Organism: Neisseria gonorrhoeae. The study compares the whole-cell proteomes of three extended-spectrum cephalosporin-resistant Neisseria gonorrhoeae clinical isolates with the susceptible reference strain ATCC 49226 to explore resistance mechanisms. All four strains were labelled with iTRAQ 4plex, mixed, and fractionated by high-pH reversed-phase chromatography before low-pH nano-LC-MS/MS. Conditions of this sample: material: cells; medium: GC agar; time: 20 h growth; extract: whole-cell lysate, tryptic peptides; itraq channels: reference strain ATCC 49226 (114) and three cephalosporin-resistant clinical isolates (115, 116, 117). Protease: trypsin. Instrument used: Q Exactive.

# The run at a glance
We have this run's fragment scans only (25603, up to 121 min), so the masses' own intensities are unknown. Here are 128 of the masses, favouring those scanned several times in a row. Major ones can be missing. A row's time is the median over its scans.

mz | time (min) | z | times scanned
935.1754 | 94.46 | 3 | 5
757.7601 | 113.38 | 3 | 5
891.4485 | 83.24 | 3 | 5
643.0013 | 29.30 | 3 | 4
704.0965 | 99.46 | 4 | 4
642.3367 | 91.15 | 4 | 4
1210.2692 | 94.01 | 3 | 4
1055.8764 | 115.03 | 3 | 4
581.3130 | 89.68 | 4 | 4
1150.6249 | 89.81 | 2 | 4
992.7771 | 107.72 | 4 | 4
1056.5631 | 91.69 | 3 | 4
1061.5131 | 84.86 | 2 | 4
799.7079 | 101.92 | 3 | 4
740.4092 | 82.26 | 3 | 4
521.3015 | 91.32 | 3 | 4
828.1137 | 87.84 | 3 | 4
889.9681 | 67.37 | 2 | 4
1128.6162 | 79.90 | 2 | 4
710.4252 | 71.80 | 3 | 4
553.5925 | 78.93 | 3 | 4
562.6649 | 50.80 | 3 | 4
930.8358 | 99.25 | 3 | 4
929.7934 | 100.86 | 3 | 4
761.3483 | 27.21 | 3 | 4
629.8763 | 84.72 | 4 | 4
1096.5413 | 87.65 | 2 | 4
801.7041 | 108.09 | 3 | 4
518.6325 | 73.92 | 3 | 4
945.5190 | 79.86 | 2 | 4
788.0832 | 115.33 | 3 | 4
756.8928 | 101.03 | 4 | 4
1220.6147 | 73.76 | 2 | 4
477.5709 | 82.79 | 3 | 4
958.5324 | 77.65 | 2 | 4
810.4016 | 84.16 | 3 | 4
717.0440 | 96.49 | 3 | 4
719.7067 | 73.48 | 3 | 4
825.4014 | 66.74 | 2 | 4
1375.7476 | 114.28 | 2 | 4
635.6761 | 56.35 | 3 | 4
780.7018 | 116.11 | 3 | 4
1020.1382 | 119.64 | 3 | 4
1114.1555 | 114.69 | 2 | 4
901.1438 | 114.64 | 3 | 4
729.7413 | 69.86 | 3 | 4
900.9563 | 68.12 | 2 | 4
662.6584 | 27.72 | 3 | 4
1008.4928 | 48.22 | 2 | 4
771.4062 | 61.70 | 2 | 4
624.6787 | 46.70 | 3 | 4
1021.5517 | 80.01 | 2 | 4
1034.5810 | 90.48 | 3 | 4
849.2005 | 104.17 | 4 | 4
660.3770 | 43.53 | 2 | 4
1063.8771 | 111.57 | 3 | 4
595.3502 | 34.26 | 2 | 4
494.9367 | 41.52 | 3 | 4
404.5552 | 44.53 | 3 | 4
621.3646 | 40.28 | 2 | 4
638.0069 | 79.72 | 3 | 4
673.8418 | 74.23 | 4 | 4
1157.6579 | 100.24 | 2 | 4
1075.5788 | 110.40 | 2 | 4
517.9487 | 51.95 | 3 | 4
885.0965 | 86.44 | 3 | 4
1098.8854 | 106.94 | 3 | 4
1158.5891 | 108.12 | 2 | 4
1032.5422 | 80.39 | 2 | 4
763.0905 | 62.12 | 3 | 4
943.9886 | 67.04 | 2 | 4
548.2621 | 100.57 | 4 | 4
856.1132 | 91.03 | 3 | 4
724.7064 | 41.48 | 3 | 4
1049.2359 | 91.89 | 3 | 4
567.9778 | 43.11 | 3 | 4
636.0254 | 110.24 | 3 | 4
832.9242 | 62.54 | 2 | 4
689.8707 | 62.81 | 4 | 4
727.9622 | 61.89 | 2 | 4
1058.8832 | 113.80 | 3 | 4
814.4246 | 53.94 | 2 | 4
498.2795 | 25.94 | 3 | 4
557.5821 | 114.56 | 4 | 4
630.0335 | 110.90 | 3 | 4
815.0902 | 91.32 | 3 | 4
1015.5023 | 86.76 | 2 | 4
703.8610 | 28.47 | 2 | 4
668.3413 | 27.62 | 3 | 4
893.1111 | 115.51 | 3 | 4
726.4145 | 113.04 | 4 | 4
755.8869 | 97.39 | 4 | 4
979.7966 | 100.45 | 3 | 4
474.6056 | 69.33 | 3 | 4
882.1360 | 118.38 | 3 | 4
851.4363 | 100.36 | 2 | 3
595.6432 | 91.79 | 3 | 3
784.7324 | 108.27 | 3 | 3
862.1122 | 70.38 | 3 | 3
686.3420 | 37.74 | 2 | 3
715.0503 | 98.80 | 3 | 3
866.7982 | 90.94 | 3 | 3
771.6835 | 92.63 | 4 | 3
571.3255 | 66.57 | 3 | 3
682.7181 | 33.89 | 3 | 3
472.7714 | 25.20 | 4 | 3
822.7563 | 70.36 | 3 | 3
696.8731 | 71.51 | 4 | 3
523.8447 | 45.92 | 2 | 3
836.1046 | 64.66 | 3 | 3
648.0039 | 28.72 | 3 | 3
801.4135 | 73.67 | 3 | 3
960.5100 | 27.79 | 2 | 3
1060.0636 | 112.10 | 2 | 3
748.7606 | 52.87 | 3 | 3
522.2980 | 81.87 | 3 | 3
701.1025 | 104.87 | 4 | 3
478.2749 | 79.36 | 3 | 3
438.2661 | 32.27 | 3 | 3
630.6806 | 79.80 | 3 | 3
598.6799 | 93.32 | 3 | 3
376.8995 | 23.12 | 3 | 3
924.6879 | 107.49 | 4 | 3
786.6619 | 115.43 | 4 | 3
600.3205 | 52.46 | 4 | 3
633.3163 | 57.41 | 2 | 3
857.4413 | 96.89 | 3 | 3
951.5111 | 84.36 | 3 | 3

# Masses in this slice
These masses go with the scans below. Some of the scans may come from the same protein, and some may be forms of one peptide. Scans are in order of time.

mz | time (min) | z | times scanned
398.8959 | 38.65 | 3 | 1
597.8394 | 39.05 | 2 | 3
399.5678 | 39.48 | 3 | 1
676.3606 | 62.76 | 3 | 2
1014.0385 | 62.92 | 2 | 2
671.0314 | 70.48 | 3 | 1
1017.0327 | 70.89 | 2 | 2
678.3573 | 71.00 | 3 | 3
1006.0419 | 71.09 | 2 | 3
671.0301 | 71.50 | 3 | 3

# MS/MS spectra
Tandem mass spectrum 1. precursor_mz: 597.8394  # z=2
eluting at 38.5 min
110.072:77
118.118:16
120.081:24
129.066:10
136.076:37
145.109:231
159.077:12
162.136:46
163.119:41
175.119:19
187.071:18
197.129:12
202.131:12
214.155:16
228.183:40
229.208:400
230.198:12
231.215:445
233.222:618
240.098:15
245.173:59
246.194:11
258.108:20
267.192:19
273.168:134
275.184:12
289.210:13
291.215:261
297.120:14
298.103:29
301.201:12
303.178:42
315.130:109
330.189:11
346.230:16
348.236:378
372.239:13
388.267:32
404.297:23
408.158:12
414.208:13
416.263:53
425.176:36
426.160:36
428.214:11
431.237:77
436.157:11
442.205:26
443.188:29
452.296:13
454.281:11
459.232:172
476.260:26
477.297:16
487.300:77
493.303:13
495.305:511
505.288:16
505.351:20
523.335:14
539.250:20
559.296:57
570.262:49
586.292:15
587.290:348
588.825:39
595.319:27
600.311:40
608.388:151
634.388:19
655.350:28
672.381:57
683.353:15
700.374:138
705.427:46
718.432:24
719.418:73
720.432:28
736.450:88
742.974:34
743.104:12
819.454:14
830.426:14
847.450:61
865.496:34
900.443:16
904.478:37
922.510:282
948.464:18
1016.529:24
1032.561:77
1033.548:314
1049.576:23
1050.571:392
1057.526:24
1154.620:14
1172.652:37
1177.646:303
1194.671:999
What each peak is: 120.081 imm F, 145.109 tag ion, 245.173 a1, 273.168 b1, 291.215 y1, 297.120 internal GEQ-H2O, 315.130 internal GEQ, 330.189 b2, 348.236 y2, 428.214 internal GEQI, 431.237 a3, 442.205 b3-NH3, 459.232 b3, 477.297 y3-H2O, 495.305 y3, 559.296 a4, 570.262 b4-NH3, 587.290 b4, 608.388 y4, 672.381 a5, 683.353 b5-NH3, 700.374 b5, 719.418 y5-NH3, 736.450 y5, 819.454 a6, 830.426 b6-NH3, 847.450 b6, 865.496 y6, 922.510 y7, 1194.671 prec
Sequence: [+144.1021]-QGEQIFGK[+144.1021]
Match probability: 99%

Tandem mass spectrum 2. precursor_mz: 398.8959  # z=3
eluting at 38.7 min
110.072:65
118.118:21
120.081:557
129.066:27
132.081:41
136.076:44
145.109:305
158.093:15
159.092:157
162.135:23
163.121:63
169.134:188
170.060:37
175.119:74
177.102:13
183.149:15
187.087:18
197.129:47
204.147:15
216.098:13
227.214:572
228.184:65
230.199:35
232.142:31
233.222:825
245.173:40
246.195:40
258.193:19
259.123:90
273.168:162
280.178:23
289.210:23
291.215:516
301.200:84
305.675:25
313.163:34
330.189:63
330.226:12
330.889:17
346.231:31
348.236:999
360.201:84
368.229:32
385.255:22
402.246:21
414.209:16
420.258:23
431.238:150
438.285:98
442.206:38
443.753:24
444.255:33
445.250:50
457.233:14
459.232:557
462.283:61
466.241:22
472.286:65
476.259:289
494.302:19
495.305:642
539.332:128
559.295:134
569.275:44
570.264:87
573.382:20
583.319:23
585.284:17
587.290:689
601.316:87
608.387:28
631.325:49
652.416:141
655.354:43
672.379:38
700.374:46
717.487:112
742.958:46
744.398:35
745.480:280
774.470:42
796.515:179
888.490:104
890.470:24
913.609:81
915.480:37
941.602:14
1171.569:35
The same neutral mass as scan 1, at another charge and at about the same time. Recurring here: scan 1's b2, b3, b4, b5, y1, y2, y3 and y4.
What each peak is: 120.081 imm F, 145.109 tag ion, 245.173 a1, 273.168 b1, 291.215 y1, 313.163 b2-NH3, 330.189 b2, 330.226 y2-H2O, 348.236 y2, 431.238 a3, 442.206 b3-NH3, 459.232 b3, 495.305 y3, 559.295 a4, 569.275 b4-H2O, 570.264 b4-NH3, 587.290 b4, 608.387 y4, 672.379 a5, 700.374 b5
Sequence: [+144.1021]-QGEQIFGK[+144.1021]
Match probability: 99%

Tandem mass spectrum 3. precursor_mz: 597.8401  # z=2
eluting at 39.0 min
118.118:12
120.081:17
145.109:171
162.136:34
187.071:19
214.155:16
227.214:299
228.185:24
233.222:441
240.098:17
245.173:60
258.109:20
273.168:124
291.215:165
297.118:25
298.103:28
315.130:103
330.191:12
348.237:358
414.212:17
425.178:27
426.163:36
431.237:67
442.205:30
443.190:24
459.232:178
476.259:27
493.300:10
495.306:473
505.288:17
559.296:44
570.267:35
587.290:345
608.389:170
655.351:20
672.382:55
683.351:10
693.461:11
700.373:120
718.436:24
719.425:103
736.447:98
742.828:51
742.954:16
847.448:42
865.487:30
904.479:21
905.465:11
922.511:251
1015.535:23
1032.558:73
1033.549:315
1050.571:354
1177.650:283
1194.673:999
Same neutral mass as scan 2, at another charge and at about the same time. The peaks in common include that scan's b2, b3, b4, b5, y1, y2, y3 and y4.
What each peak is: 120.081 imm F, 145.109 tag ion, 187.071 internal GE, 240.098 internal EQ-H2O, 245.173 a1, 258.109 internal EQ, 273.168 b1, 291.215 y1, 297.118 internal GEQ-H2O, 315.130 internal GEQ, 330.191 b2, 348.237 y2, 431.237 a3, 442.205 b3-NH3, 459.232 b3, 495.306 y3, 559.296 a4, 570.267 b4-NH3, 587.290 b4, 608.389 y4, 672.382 a5, 683.351 b5-NH3, 700.373 b5, 719.425 y5-NH3, 736.447 y5, 847.448 b6, 865.487 y6, 922.511 y7, 1194.673 prec
Sequence: [+144.1021]-QGEQIFGK[+144.1021]
Match probability: 99%

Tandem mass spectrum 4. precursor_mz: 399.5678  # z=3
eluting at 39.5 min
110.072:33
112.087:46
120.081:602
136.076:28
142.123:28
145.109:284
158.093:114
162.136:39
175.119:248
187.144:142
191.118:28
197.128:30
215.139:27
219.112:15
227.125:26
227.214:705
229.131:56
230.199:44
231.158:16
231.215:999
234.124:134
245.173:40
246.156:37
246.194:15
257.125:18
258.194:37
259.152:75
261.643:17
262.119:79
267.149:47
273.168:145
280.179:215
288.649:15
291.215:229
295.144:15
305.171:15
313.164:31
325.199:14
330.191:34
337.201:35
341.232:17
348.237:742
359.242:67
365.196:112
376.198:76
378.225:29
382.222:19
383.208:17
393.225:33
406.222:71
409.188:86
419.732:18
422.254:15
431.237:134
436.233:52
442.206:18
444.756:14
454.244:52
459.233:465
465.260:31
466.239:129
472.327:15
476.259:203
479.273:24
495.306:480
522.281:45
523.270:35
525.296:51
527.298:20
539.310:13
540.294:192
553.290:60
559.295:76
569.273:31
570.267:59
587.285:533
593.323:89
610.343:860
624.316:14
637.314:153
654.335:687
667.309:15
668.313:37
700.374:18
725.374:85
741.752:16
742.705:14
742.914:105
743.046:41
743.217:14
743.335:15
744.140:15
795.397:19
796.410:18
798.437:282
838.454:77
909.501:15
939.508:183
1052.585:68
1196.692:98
What each peak is: 120.081 imm F, 145.109 tag ion, 245.173 a1, 246.156 y5+++, 273.168 b1, 291.215 y1, 313.164 b2-NH3, 330.191 b2, 348.237 y2, 431.237 a3, 442.206 b3-NH3, 459.233 b3, 495.306 y3, 559.295 a4, 570.267 b4-NH3, 587.285 b4, 700.374 b5
Sequence: [+144.1021]-QGEQIFGK[+144.1021] via the M+2 peak
Match probability: 90%

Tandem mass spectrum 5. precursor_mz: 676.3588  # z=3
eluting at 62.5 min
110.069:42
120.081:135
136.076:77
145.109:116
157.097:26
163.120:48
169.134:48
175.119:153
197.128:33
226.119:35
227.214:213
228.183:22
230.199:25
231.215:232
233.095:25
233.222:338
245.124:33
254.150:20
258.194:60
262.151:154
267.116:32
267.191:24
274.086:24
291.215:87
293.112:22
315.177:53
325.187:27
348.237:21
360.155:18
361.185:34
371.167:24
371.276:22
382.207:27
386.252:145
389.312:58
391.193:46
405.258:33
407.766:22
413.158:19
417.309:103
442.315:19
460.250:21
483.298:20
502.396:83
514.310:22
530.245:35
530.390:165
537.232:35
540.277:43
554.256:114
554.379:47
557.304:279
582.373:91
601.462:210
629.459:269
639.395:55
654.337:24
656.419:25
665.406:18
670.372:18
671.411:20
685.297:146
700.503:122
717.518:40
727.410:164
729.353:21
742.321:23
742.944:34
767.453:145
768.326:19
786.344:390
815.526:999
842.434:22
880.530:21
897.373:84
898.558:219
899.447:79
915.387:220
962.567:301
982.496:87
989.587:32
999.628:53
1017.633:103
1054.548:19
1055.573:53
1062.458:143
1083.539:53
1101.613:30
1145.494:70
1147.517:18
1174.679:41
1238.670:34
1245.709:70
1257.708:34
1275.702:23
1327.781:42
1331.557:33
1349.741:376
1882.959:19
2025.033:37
What each peak is: 145.109 tag ion, 175.119 y1, 230.199 a1, 258.194 b1, 361.185 y3, 386.252 b2, 460.250 y4, 540.277 y5-NH3, 554.379 a4, 557.304 y5, 582.373 b4, 639.395 b5, 727.410 y7, 767.453 b6, 842.434 y8, 880.530 b7, 982.496 y10-CH4SO, 1083.539 y11-CH4SO
Sequence: [+144.1021]-IQPVGQLTM[+15.9949]GDGIPVGER
Match probability: 99%
Looks chimeric with: [+144.1021]-K[+144.1021]LVADM[+15.9949]FETMYESR, charge 3, m/z 675.34; its peaks: 262.151 y2, 391.193 y3, 530.390 b2, 554.256 y4, 629.459 b3, 685.297 y5, 786.344 y6, 815.526 b5, 915.387 y7, 1062.458 y8, 1238.670 b8

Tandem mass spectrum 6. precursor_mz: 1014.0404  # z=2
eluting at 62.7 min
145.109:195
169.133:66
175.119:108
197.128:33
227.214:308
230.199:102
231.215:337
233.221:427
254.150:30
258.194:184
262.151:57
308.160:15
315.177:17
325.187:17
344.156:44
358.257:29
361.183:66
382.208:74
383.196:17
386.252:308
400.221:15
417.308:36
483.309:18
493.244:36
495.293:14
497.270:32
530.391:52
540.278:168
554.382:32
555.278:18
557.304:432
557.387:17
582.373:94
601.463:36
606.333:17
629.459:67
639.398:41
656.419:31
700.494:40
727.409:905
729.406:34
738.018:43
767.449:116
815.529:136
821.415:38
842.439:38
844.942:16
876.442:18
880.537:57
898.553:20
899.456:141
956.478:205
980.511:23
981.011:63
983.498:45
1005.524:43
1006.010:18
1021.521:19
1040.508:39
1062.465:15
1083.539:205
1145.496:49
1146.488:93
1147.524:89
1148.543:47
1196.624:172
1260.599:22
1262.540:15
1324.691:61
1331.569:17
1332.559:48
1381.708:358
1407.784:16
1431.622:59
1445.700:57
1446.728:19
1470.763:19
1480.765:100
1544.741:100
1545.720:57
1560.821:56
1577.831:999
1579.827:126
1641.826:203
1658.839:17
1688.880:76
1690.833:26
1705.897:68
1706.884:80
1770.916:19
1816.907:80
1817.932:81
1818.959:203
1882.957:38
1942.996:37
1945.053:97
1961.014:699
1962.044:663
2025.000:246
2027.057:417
Same neutral mass as scan 5, in a different charge state and at about the same time. The peaks in common include scan 5's b5, b6, b7, y1, y3, y5, y7 and y8.
What each peak is: 145.109 tag ion, 175.119 y1, 230.199 a1, 254.150 internal PVG, 258.194 b1, 325.187 internal QPV, 344.156 y3-NH3, 358.257 a2, 361.183 y3, 382.208 internal QPVG, 386.252 b2, 400.221 internal GQLT, 483.309 b3, 495.293 internal PVGQL, 540.278 y5-NH3, 554.382 a4, 557.304 y5, 582.373 b4, 639.398 b5, 727.409 y7, 767.449 b6, 821.415 y16++, 842.439 y8, 876.442 y17-H2O++, 880.537 b7, 899.456 y9, 1005.524 prec-NH3++, 1083.539 y11-CH4SO, 1196.624 y12-CH4SO, 1324.691 y13-CH4SO, 1381.708 y14-CH4SO, 1445.700 y14, 1470.763 b13, 1480.765 y15-CH4SO, 1577.831 y16-CH4SO, 1641.826 y16, 1705.897 b16-H2O, 1706.884 b16-NH3, 2027.057 prec
Sequence: [+144.1021]-IQPVGQLTM[+15.9949]GDGIPVGER
Match probability: 99%

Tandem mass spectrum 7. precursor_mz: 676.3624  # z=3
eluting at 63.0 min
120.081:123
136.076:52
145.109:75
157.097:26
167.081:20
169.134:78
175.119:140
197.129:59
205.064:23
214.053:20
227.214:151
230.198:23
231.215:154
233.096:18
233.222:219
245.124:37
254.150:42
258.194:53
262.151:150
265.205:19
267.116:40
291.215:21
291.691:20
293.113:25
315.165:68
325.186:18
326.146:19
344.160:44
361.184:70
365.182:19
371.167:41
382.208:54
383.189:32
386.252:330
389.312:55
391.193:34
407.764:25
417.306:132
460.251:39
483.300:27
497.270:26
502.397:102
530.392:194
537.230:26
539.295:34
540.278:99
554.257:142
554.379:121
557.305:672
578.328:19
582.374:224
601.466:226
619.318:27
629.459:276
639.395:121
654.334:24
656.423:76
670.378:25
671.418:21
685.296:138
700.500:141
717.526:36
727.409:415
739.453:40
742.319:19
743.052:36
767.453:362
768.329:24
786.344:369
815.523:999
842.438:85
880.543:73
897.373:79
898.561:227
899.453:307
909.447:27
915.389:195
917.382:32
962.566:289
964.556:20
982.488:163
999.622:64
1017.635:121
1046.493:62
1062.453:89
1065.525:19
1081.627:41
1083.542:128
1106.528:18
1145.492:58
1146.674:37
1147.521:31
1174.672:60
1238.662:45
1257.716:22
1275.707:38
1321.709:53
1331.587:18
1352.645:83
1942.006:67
Same neutral mass as scan 6, in a different charge state and at about the same time. Recurring here: that scan's b6, b7, y1, y3, y5, y7, y8 and y9.
What each peak is: 145.109 tag ion, 175.119 y1, 230.198 a1, 254.150 internal PVG, 258.194 b1, 325.186 internal QPV, 344.160 y3-NH3, 361.184 y3, 382.208 internal QPVG, 386.252 b2, 460.251 y4, 483.300 b3, 539.295 y5-H2O, 540.278 y5-NH3, 554.379 a4, 557.305 y5, 582.374 b4, 639.395 b5, 727.409 y7, 739.453 a6, 767.453 b6, 842.438 y8, 880.543 b7, 899.453 y9, 964.556 b8-NH3, 1046.493 y10, 1083.542 y11-CH4SO
Sequence: [+144.1021]-IQPVGQLTM[+15.9949]GDGIPVGER
Match probability: 99%
Looks chimeric with: [+144.1021]-K[+144.1021]LVADM[+15.9949]FETMYESR, charge 3, m/z 675.34; its peaks: 262.151 y2, 391.193 y3, 530.392 b2, 554.257 y4, 629.459 b3, 685.296 y5, 700.500 b4, 786.344 y6, 815.523 b5, 915.389 y7, 1062.453 y8, 1238.662 b8

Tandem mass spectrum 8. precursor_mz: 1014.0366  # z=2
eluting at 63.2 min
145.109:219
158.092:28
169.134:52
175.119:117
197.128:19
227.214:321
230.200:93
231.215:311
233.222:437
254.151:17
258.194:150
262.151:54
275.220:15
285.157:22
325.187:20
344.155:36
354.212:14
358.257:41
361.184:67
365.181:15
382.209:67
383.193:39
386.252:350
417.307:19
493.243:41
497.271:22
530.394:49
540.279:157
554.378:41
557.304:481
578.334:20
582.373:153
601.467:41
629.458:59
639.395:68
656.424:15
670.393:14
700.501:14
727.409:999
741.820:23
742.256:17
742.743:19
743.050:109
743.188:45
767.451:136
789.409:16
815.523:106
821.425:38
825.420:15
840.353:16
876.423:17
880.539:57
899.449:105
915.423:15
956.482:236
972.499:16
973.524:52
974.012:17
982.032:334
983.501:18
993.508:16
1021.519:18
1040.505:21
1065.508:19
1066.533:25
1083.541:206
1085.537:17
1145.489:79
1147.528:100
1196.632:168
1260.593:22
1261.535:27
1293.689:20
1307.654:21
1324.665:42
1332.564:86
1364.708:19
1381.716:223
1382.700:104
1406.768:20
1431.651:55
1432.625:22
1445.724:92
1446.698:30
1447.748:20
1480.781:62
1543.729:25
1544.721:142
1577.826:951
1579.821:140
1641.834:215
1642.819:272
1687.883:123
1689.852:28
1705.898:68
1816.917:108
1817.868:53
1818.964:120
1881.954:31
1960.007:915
The same neutral mass as scan 5, in a different charge state. The peaks in common include scan 5's b4, b5, b6, b7, y1, y3, y5 and y7.
What each peak is: 145.109 tag ion, 158.092 y1-NH3, 175.119 y1, 230.200 a1, 254.151 internal PVG, 258.194 b1, 285.157 internal VGQ, 325.187 internal QPV, 344.155 y3-NH3, 358.257 a2, 361.184 y3, 382.209 internal QPVG, 383.193 internal DGIP, 386.252 b2, 540.279 y5-NH3, 554.378 a4, 557.304 y5, 582.373 b4, 639.395 b5, 670.393 y6, 727.409 y7, 767.451 b6, 821.425 y16++, 825.420 y8-NH3, 880.539 b7, 899.449 y9, 1083.541 y11-CH4SO, 1147.528 y11, 1196.632 y12-CH4SO, 1293.689 b12-CH4SO, 1381.716 y14-CH4SO, 1406.768 b13-CH4SO, 1445.724 y14, 1480.781 y15-CH4SO, 1577.826 y16-CH4SO, 1641.834 y16, 1705.898 b16-H2O
Sequence: [+144.1021]-IQPVGQLTM[+15.9949]GDGIPVGER
Match probability: 99%

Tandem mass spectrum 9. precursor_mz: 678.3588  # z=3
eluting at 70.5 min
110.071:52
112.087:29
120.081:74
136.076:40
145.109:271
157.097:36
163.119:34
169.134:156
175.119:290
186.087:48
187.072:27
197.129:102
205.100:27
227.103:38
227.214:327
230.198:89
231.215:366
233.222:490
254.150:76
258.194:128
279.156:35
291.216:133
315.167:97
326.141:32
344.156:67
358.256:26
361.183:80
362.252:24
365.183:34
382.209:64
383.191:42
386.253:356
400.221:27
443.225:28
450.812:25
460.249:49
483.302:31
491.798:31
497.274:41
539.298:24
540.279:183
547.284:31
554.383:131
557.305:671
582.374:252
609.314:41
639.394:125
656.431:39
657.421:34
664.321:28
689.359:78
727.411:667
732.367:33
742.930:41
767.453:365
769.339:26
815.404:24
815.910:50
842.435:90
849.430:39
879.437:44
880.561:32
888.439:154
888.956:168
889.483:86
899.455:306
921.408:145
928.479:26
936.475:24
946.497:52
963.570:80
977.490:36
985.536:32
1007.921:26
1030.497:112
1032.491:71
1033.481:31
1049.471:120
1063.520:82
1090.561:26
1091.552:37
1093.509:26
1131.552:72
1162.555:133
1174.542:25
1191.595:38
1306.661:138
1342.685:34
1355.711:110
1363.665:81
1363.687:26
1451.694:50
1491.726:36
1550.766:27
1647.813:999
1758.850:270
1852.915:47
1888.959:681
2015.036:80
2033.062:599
What each peak is: none made
Sequence: unassigned

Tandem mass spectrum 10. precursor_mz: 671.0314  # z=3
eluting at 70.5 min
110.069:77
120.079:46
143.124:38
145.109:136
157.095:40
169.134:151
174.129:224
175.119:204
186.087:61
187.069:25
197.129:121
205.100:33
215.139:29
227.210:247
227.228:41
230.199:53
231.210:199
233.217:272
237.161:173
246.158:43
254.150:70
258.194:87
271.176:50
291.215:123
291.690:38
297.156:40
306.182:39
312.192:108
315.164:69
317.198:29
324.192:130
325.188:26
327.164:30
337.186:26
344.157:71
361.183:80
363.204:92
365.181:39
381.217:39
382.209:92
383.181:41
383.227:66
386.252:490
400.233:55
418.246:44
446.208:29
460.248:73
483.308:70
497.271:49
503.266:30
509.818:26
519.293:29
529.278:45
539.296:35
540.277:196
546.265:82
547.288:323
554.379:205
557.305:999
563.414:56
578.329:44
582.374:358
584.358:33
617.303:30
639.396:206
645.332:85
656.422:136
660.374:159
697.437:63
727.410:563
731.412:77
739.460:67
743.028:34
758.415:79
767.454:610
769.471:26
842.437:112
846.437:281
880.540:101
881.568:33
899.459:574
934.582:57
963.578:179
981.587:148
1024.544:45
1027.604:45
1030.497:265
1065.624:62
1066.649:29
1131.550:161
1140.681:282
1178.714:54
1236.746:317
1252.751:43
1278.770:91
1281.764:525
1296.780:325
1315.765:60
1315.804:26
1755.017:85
Compared with scan 5, the neutral mass is about 15.98 Da lighter. The peaks in common include that scan's b6, b7, y1, y3, y4, y5, y7 and y8.
What each peak is: 145.109 tag ion, 169.134 internal PV-CO, 175.119 y1, 186.087 internal GQ, 197.129 internal PV, 215.139 internal LT, 230.199 a1, 254.150 internal PVG, 258.194 b1, 325.188 internal QPV, 344.157 y3-NH3, 361.183 y3, 382.209 internal QPVG, 386.252 b2, 460.248 y4, 483.308 b3, 539.296 y5-H2O, 540.277 y5-NH3, 554.379 a4, 557.305 y5, 582.374 b4, 639.396 b5, 727.410 y7, 739.460 a6, 767.454 b6, 842.437 y8, 880.540 b7, 899.459 y9, 963.578 b8-H2O, 981.587 b8, 1030.497 y10, 1131.550 y11
Sequence: [+144.1021]-IQPVGQLTMGDGIPVGER
Match probability: 99%
Looks chimeric with: [+144.1021]-LPTQLHLMEEIK[+144.1021]K[+144.1021], charge 3, m/z 671.40; its peaks: 291.215 y1, 563.414 y2, 697.437 b5, 934.582 y5, 1065.624 y6, 1178.714 y7, 1315.765 y8, 1755.017 y12

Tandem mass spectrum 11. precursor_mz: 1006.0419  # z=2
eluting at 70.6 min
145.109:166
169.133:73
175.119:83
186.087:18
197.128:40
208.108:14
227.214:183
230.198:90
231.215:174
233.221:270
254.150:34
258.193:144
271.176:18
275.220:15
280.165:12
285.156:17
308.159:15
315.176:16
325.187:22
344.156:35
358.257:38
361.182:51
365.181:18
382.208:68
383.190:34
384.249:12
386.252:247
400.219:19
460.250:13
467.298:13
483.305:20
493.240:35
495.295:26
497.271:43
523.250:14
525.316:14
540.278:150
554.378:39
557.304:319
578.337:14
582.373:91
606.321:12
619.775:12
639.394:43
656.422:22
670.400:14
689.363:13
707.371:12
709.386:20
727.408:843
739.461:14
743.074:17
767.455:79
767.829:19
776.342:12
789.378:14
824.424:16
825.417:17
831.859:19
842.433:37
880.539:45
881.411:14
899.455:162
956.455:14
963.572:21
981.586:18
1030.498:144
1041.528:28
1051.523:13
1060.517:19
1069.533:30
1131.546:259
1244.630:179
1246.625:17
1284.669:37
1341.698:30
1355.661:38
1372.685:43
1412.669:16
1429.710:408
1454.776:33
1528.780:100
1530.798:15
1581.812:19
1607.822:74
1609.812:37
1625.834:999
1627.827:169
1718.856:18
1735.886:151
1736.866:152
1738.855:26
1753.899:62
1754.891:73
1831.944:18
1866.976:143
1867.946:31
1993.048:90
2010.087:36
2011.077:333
Same neutral mass as scan 10, at another charge and at about the same time. The peaks in common include scan 10's y3, y4, y5, y7, y8, y9, y10 and y11.
What each peak is: 145.109 tag ion, 169.133 internal PV-CO, 175.119 y1, 186.087 internal GQ, 197.128 internal PV, 230.198 a1, 254.150 internal PVG, 258.193 b1, 285.156 internal VGQ, 325.187 internal QPV, 344.156 y3-NH3, 358.257 a2, 361.182 y3, 382.208 internal QPVG, 383.190 internal DGIP, 386.252 b2, 400.219 internal GQLT, 460.250 y4, 483.305 b3, 495.295 internal PVGQL, 540.278 y5-NH3, 554.378 a4, 557.304 y5, 582.373 b4, 639.394 b5, 727.408 y7, 739.461 a6, 767.455 b6, 824.424 y8-H2O, 825.417 y8-NH3, 842.433 y8, 880.539 b7, 899.455 y9, 963.572 b8-H2O, 981.586 b8, 1030.498 y10, 1131.546 y11, 1244.630 y12, 1284.669 b11, 1341.698 b12, 1355.661 y13-NH3, 1372.685 y13, 1429.710 y14, 1454.776 b13, 1528.780 y15, 1607.822 y16-H2O, 1625.834 y16, 1735.886 y17-H2O, 1736.866 y17-NH3, 1753.899 y17, 1754.891 y17 M+1, 2011.077 prec
Sequence: [+144.1021]-IQPVGQLTMGDGIPVGER
Match probability: 99%

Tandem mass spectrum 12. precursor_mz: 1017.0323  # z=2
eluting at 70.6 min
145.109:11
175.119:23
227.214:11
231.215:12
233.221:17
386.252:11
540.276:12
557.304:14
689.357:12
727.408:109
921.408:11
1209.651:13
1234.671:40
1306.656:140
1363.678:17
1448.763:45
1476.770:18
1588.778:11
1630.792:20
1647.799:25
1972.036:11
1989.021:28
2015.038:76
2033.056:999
What each peak is: 145.109 tag ion, 175.119 y1, 386.252 b2, 540.276 y5-NH3, 557.304 y5, 727.408 y7, 1306.656 b11, 1363.678 b12, 1448.763 a13, 1476.770 b13, 1630.792 y16-NH3, 1647.799 y16, 2033.056 prec
Sequence: [+144.1021]-IQPVGQLTMGDGIPVGER and a sodium ion in place of a proton (+21.982 Da), position not fixed by the fragments
Match probability: 40%
Runners-up: something else (confidence 60%)

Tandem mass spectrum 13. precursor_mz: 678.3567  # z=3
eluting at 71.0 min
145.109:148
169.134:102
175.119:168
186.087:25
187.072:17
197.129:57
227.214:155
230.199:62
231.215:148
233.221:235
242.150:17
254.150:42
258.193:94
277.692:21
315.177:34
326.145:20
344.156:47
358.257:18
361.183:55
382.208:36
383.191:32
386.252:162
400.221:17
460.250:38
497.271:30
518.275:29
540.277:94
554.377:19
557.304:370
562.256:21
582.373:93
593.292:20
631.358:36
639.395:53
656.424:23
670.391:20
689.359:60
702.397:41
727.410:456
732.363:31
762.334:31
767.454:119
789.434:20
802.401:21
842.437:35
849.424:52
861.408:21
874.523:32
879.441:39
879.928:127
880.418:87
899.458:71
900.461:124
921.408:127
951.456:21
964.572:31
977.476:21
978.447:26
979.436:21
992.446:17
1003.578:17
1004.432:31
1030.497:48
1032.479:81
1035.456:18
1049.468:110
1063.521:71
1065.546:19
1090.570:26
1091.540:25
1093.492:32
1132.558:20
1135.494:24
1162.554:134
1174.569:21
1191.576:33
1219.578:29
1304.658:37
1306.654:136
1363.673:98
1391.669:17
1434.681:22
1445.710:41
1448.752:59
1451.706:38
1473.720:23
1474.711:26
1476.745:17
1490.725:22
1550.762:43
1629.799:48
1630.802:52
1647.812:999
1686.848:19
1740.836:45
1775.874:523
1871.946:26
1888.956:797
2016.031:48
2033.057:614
What each peak is: none made
Sequence: unknown

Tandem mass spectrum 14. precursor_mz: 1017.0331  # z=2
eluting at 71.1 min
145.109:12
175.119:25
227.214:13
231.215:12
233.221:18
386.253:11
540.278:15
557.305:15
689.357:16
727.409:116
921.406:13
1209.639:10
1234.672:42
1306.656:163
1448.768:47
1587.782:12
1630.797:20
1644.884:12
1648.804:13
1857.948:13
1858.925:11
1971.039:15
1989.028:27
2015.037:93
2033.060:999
What each peak is: 145.109 tag ion, 175.119 y1, 386.253 b2, 540.278 y5-NH3, 557.305 y5, 727.409 y7, 1306.656 b11, 1630.797 y16-NH3, 2033.060 prec
Sequence: [+144.1021]-IQPVGQLTMGDGIPVGER and a sodium ion in place of a proton (+21.982 Da), position not fixed by the fragments
Match probability: 40%
Runners-up: something else (confidence 60%)

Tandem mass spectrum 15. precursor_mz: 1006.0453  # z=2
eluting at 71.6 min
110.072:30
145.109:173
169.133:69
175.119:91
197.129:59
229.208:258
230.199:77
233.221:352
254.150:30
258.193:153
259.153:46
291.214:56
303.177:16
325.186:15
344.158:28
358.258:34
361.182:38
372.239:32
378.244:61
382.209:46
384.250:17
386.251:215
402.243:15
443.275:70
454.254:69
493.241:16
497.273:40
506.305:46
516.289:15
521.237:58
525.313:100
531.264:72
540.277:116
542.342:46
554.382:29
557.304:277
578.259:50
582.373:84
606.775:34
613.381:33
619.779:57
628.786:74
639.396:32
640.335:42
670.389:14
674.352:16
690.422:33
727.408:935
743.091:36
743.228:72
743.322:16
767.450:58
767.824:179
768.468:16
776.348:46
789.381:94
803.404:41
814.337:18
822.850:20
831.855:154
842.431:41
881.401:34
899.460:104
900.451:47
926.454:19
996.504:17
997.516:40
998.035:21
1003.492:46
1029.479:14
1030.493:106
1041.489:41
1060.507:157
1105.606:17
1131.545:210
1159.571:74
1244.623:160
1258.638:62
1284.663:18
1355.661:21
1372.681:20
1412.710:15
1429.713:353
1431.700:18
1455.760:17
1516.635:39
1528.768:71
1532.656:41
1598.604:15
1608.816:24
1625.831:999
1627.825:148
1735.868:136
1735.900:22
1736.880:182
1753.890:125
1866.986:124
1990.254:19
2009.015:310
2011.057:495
Same neutral mass as scan 10, in a different charge state. Shared peaks include scan 10's y1, y3, y5, y7, y8, y9, y10 and y11.
What each peak is: 145.109 tag ion, 169.133 internal PV-CO, 175.119 y1, 197.129 internal PV, 230.199 a1, 254.150 internal PVG, 258.193 b1, 325.186 internal QPV, 344.158 y3-NH3, 358.258 a2, 361.182 y3, 382.209 internal QPVG, 386.251 b2, 540.277 y5-NH3, 554.382 a4, 557.304 y5, 582.373 b4, 639.396 b5, 670.389 y6, 727.408 y7, 767.450 b6, 842.431 y8, 899.460 y9, 997.516 prec-NH3++, 1030.493 y10, 1131.545 y11, 1244.623 y12, 1284.663 b11, 1355.661 y13-NH3, 1372.681 y13, 1429.713 y14, 1528.768 y15, 1608.816 y16-NH3, 1625.831 y16, 1735.868 y17-H2O, 1736.880 y17-NH3, 1753.890 y17
Sequence: [+144.1021]-IQPVGQLTMGDGIPVGER
Match probability: 99%
Looks chimeric with: [+144.1021]-GTVNSANHDNTYDQVVVGAEYDFSK[+144.1021], charge 3, m/z 1006.81; its peaks: 291.214 y1, 303.177 b2, 378.244 y2, 402.243 b3, 516.289 b4, 525.313 y3, 803.404 y5, 1060.507 y8, 1159.571 y9, 1258.638 y10

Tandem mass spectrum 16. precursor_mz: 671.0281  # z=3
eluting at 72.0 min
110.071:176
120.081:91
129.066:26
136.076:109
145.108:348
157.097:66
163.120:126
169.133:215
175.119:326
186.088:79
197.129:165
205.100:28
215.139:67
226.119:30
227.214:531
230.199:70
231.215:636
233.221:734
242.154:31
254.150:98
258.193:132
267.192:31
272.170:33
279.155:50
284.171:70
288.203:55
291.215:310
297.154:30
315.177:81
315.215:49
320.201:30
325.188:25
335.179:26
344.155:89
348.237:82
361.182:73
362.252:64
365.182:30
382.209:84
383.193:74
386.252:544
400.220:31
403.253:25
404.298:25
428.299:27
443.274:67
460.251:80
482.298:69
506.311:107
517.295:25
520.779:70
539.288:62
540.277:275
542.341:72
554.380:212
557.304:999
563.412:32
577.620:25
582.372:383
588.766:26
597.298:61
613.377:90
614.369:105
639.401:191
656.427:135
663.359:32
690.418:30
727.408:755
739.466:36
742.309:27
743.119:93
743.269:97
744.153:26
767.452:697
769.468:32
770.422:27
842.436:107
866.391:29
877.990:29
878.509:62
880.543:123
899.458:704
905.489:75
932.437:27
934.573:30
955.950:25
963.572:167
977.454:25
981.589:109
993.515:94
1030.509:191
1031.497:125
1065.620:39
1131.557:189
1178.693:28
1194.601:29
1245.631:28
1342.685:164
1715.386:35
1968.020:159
Same neutral mass as scan 11, in a different charge state. The peaks in common include scan 11's b8, y1, y3, y4, y5, y7, y8 and y9.
What each peak is: 145.108 tag ion, 157.097 internal VG, 169.133 internal PV-CO, 175.119 y1, 186.088 internal GQ, 197.129 internal PV, 215.139 internal LT, 226.119 internal QP, 230.199 a1, 254.150 internal PVG, 258.193 b1, 279.155 y5++, 325.188 internal QPV, 344.155 y3-NH3, 361.182 y3, 382.209 internal QPVG, 383.193 internal DGIP, 386.252 b2, 400.220 internal GQLT, 460.251 y4, 539.288 y5-H2O, 540.277 y5-NH3, 554.380 a4, 557.304 y5, 582.372 b4, 727.408 y7, 767.452 b6, 842.436 y8, 880.543 b7, 899.458 y9, 963.572 b8-H2O, 981.589 b8
Sequence: [+144.1021]-IQPVGQLTMGDGIPVGER
Match probability: 99%

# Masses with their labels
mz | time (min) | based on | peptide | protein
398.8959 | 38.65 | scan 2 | [+144.1021]-QGEQIFGK[+144.1021] | Cytochrome (A0A1D3FBG3)
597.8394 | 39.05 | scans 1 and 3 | [+144.1021]-QGEQIFGK[+144.1021] | Cytochrome (A0A1D3FBG3)
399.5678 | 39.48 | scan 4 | [+144.1021]-QGEQIFGK[+144.1021] via the M+2 peak | Cytochrome (A0A1D3FBG3)
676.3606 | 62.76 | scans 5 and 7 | [+144.1021]-IQPVGQLTM[+15.9949]GDGIPVGER | Cytochrome (A0A1D3FBG3)
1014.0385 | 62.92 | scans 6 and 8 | [+144.1021]-IQPVGQLTM[+15.9949]GDGIPVGER | Cytochrome (A0A1D3FBG3)
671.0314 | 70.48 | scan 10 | [+144.1021]-IQPVGQLTMGDGIPVGER | Cytochrome (A0A1D3FBG3)
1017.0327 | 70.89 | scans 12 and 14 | [+144.1021]-IQPVGQLTMGDGIPVGER, carrying a sodium ion in place of a proton (+21.982 Da) at an undetermined site (only a guess) | Cytochrome (A0A1D3FBG3), if the peptide is right
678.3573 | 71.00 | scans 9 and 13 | unknown | -
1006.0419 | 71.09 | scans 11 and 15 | [+144.1021]-IQPVGQLTMGDGIPVGER | Cytochrome (A0A1D3FBG3)
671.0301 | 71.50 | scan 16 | [+144.1021]-IQPVGQLTMGDGIPVGER | Cytochrome (A0A1D3FBG3)

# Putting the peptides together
- Scans 1, 2, 3, 4, 5, 6, 7, 8, 10, 11, 15 and 16: 2 peptides of Cytochrome (E8M63_06520, A0A1D3FBG3). These scans cover residues 55-80 of its 279 residues. Scans 12 and 14 may belong here too.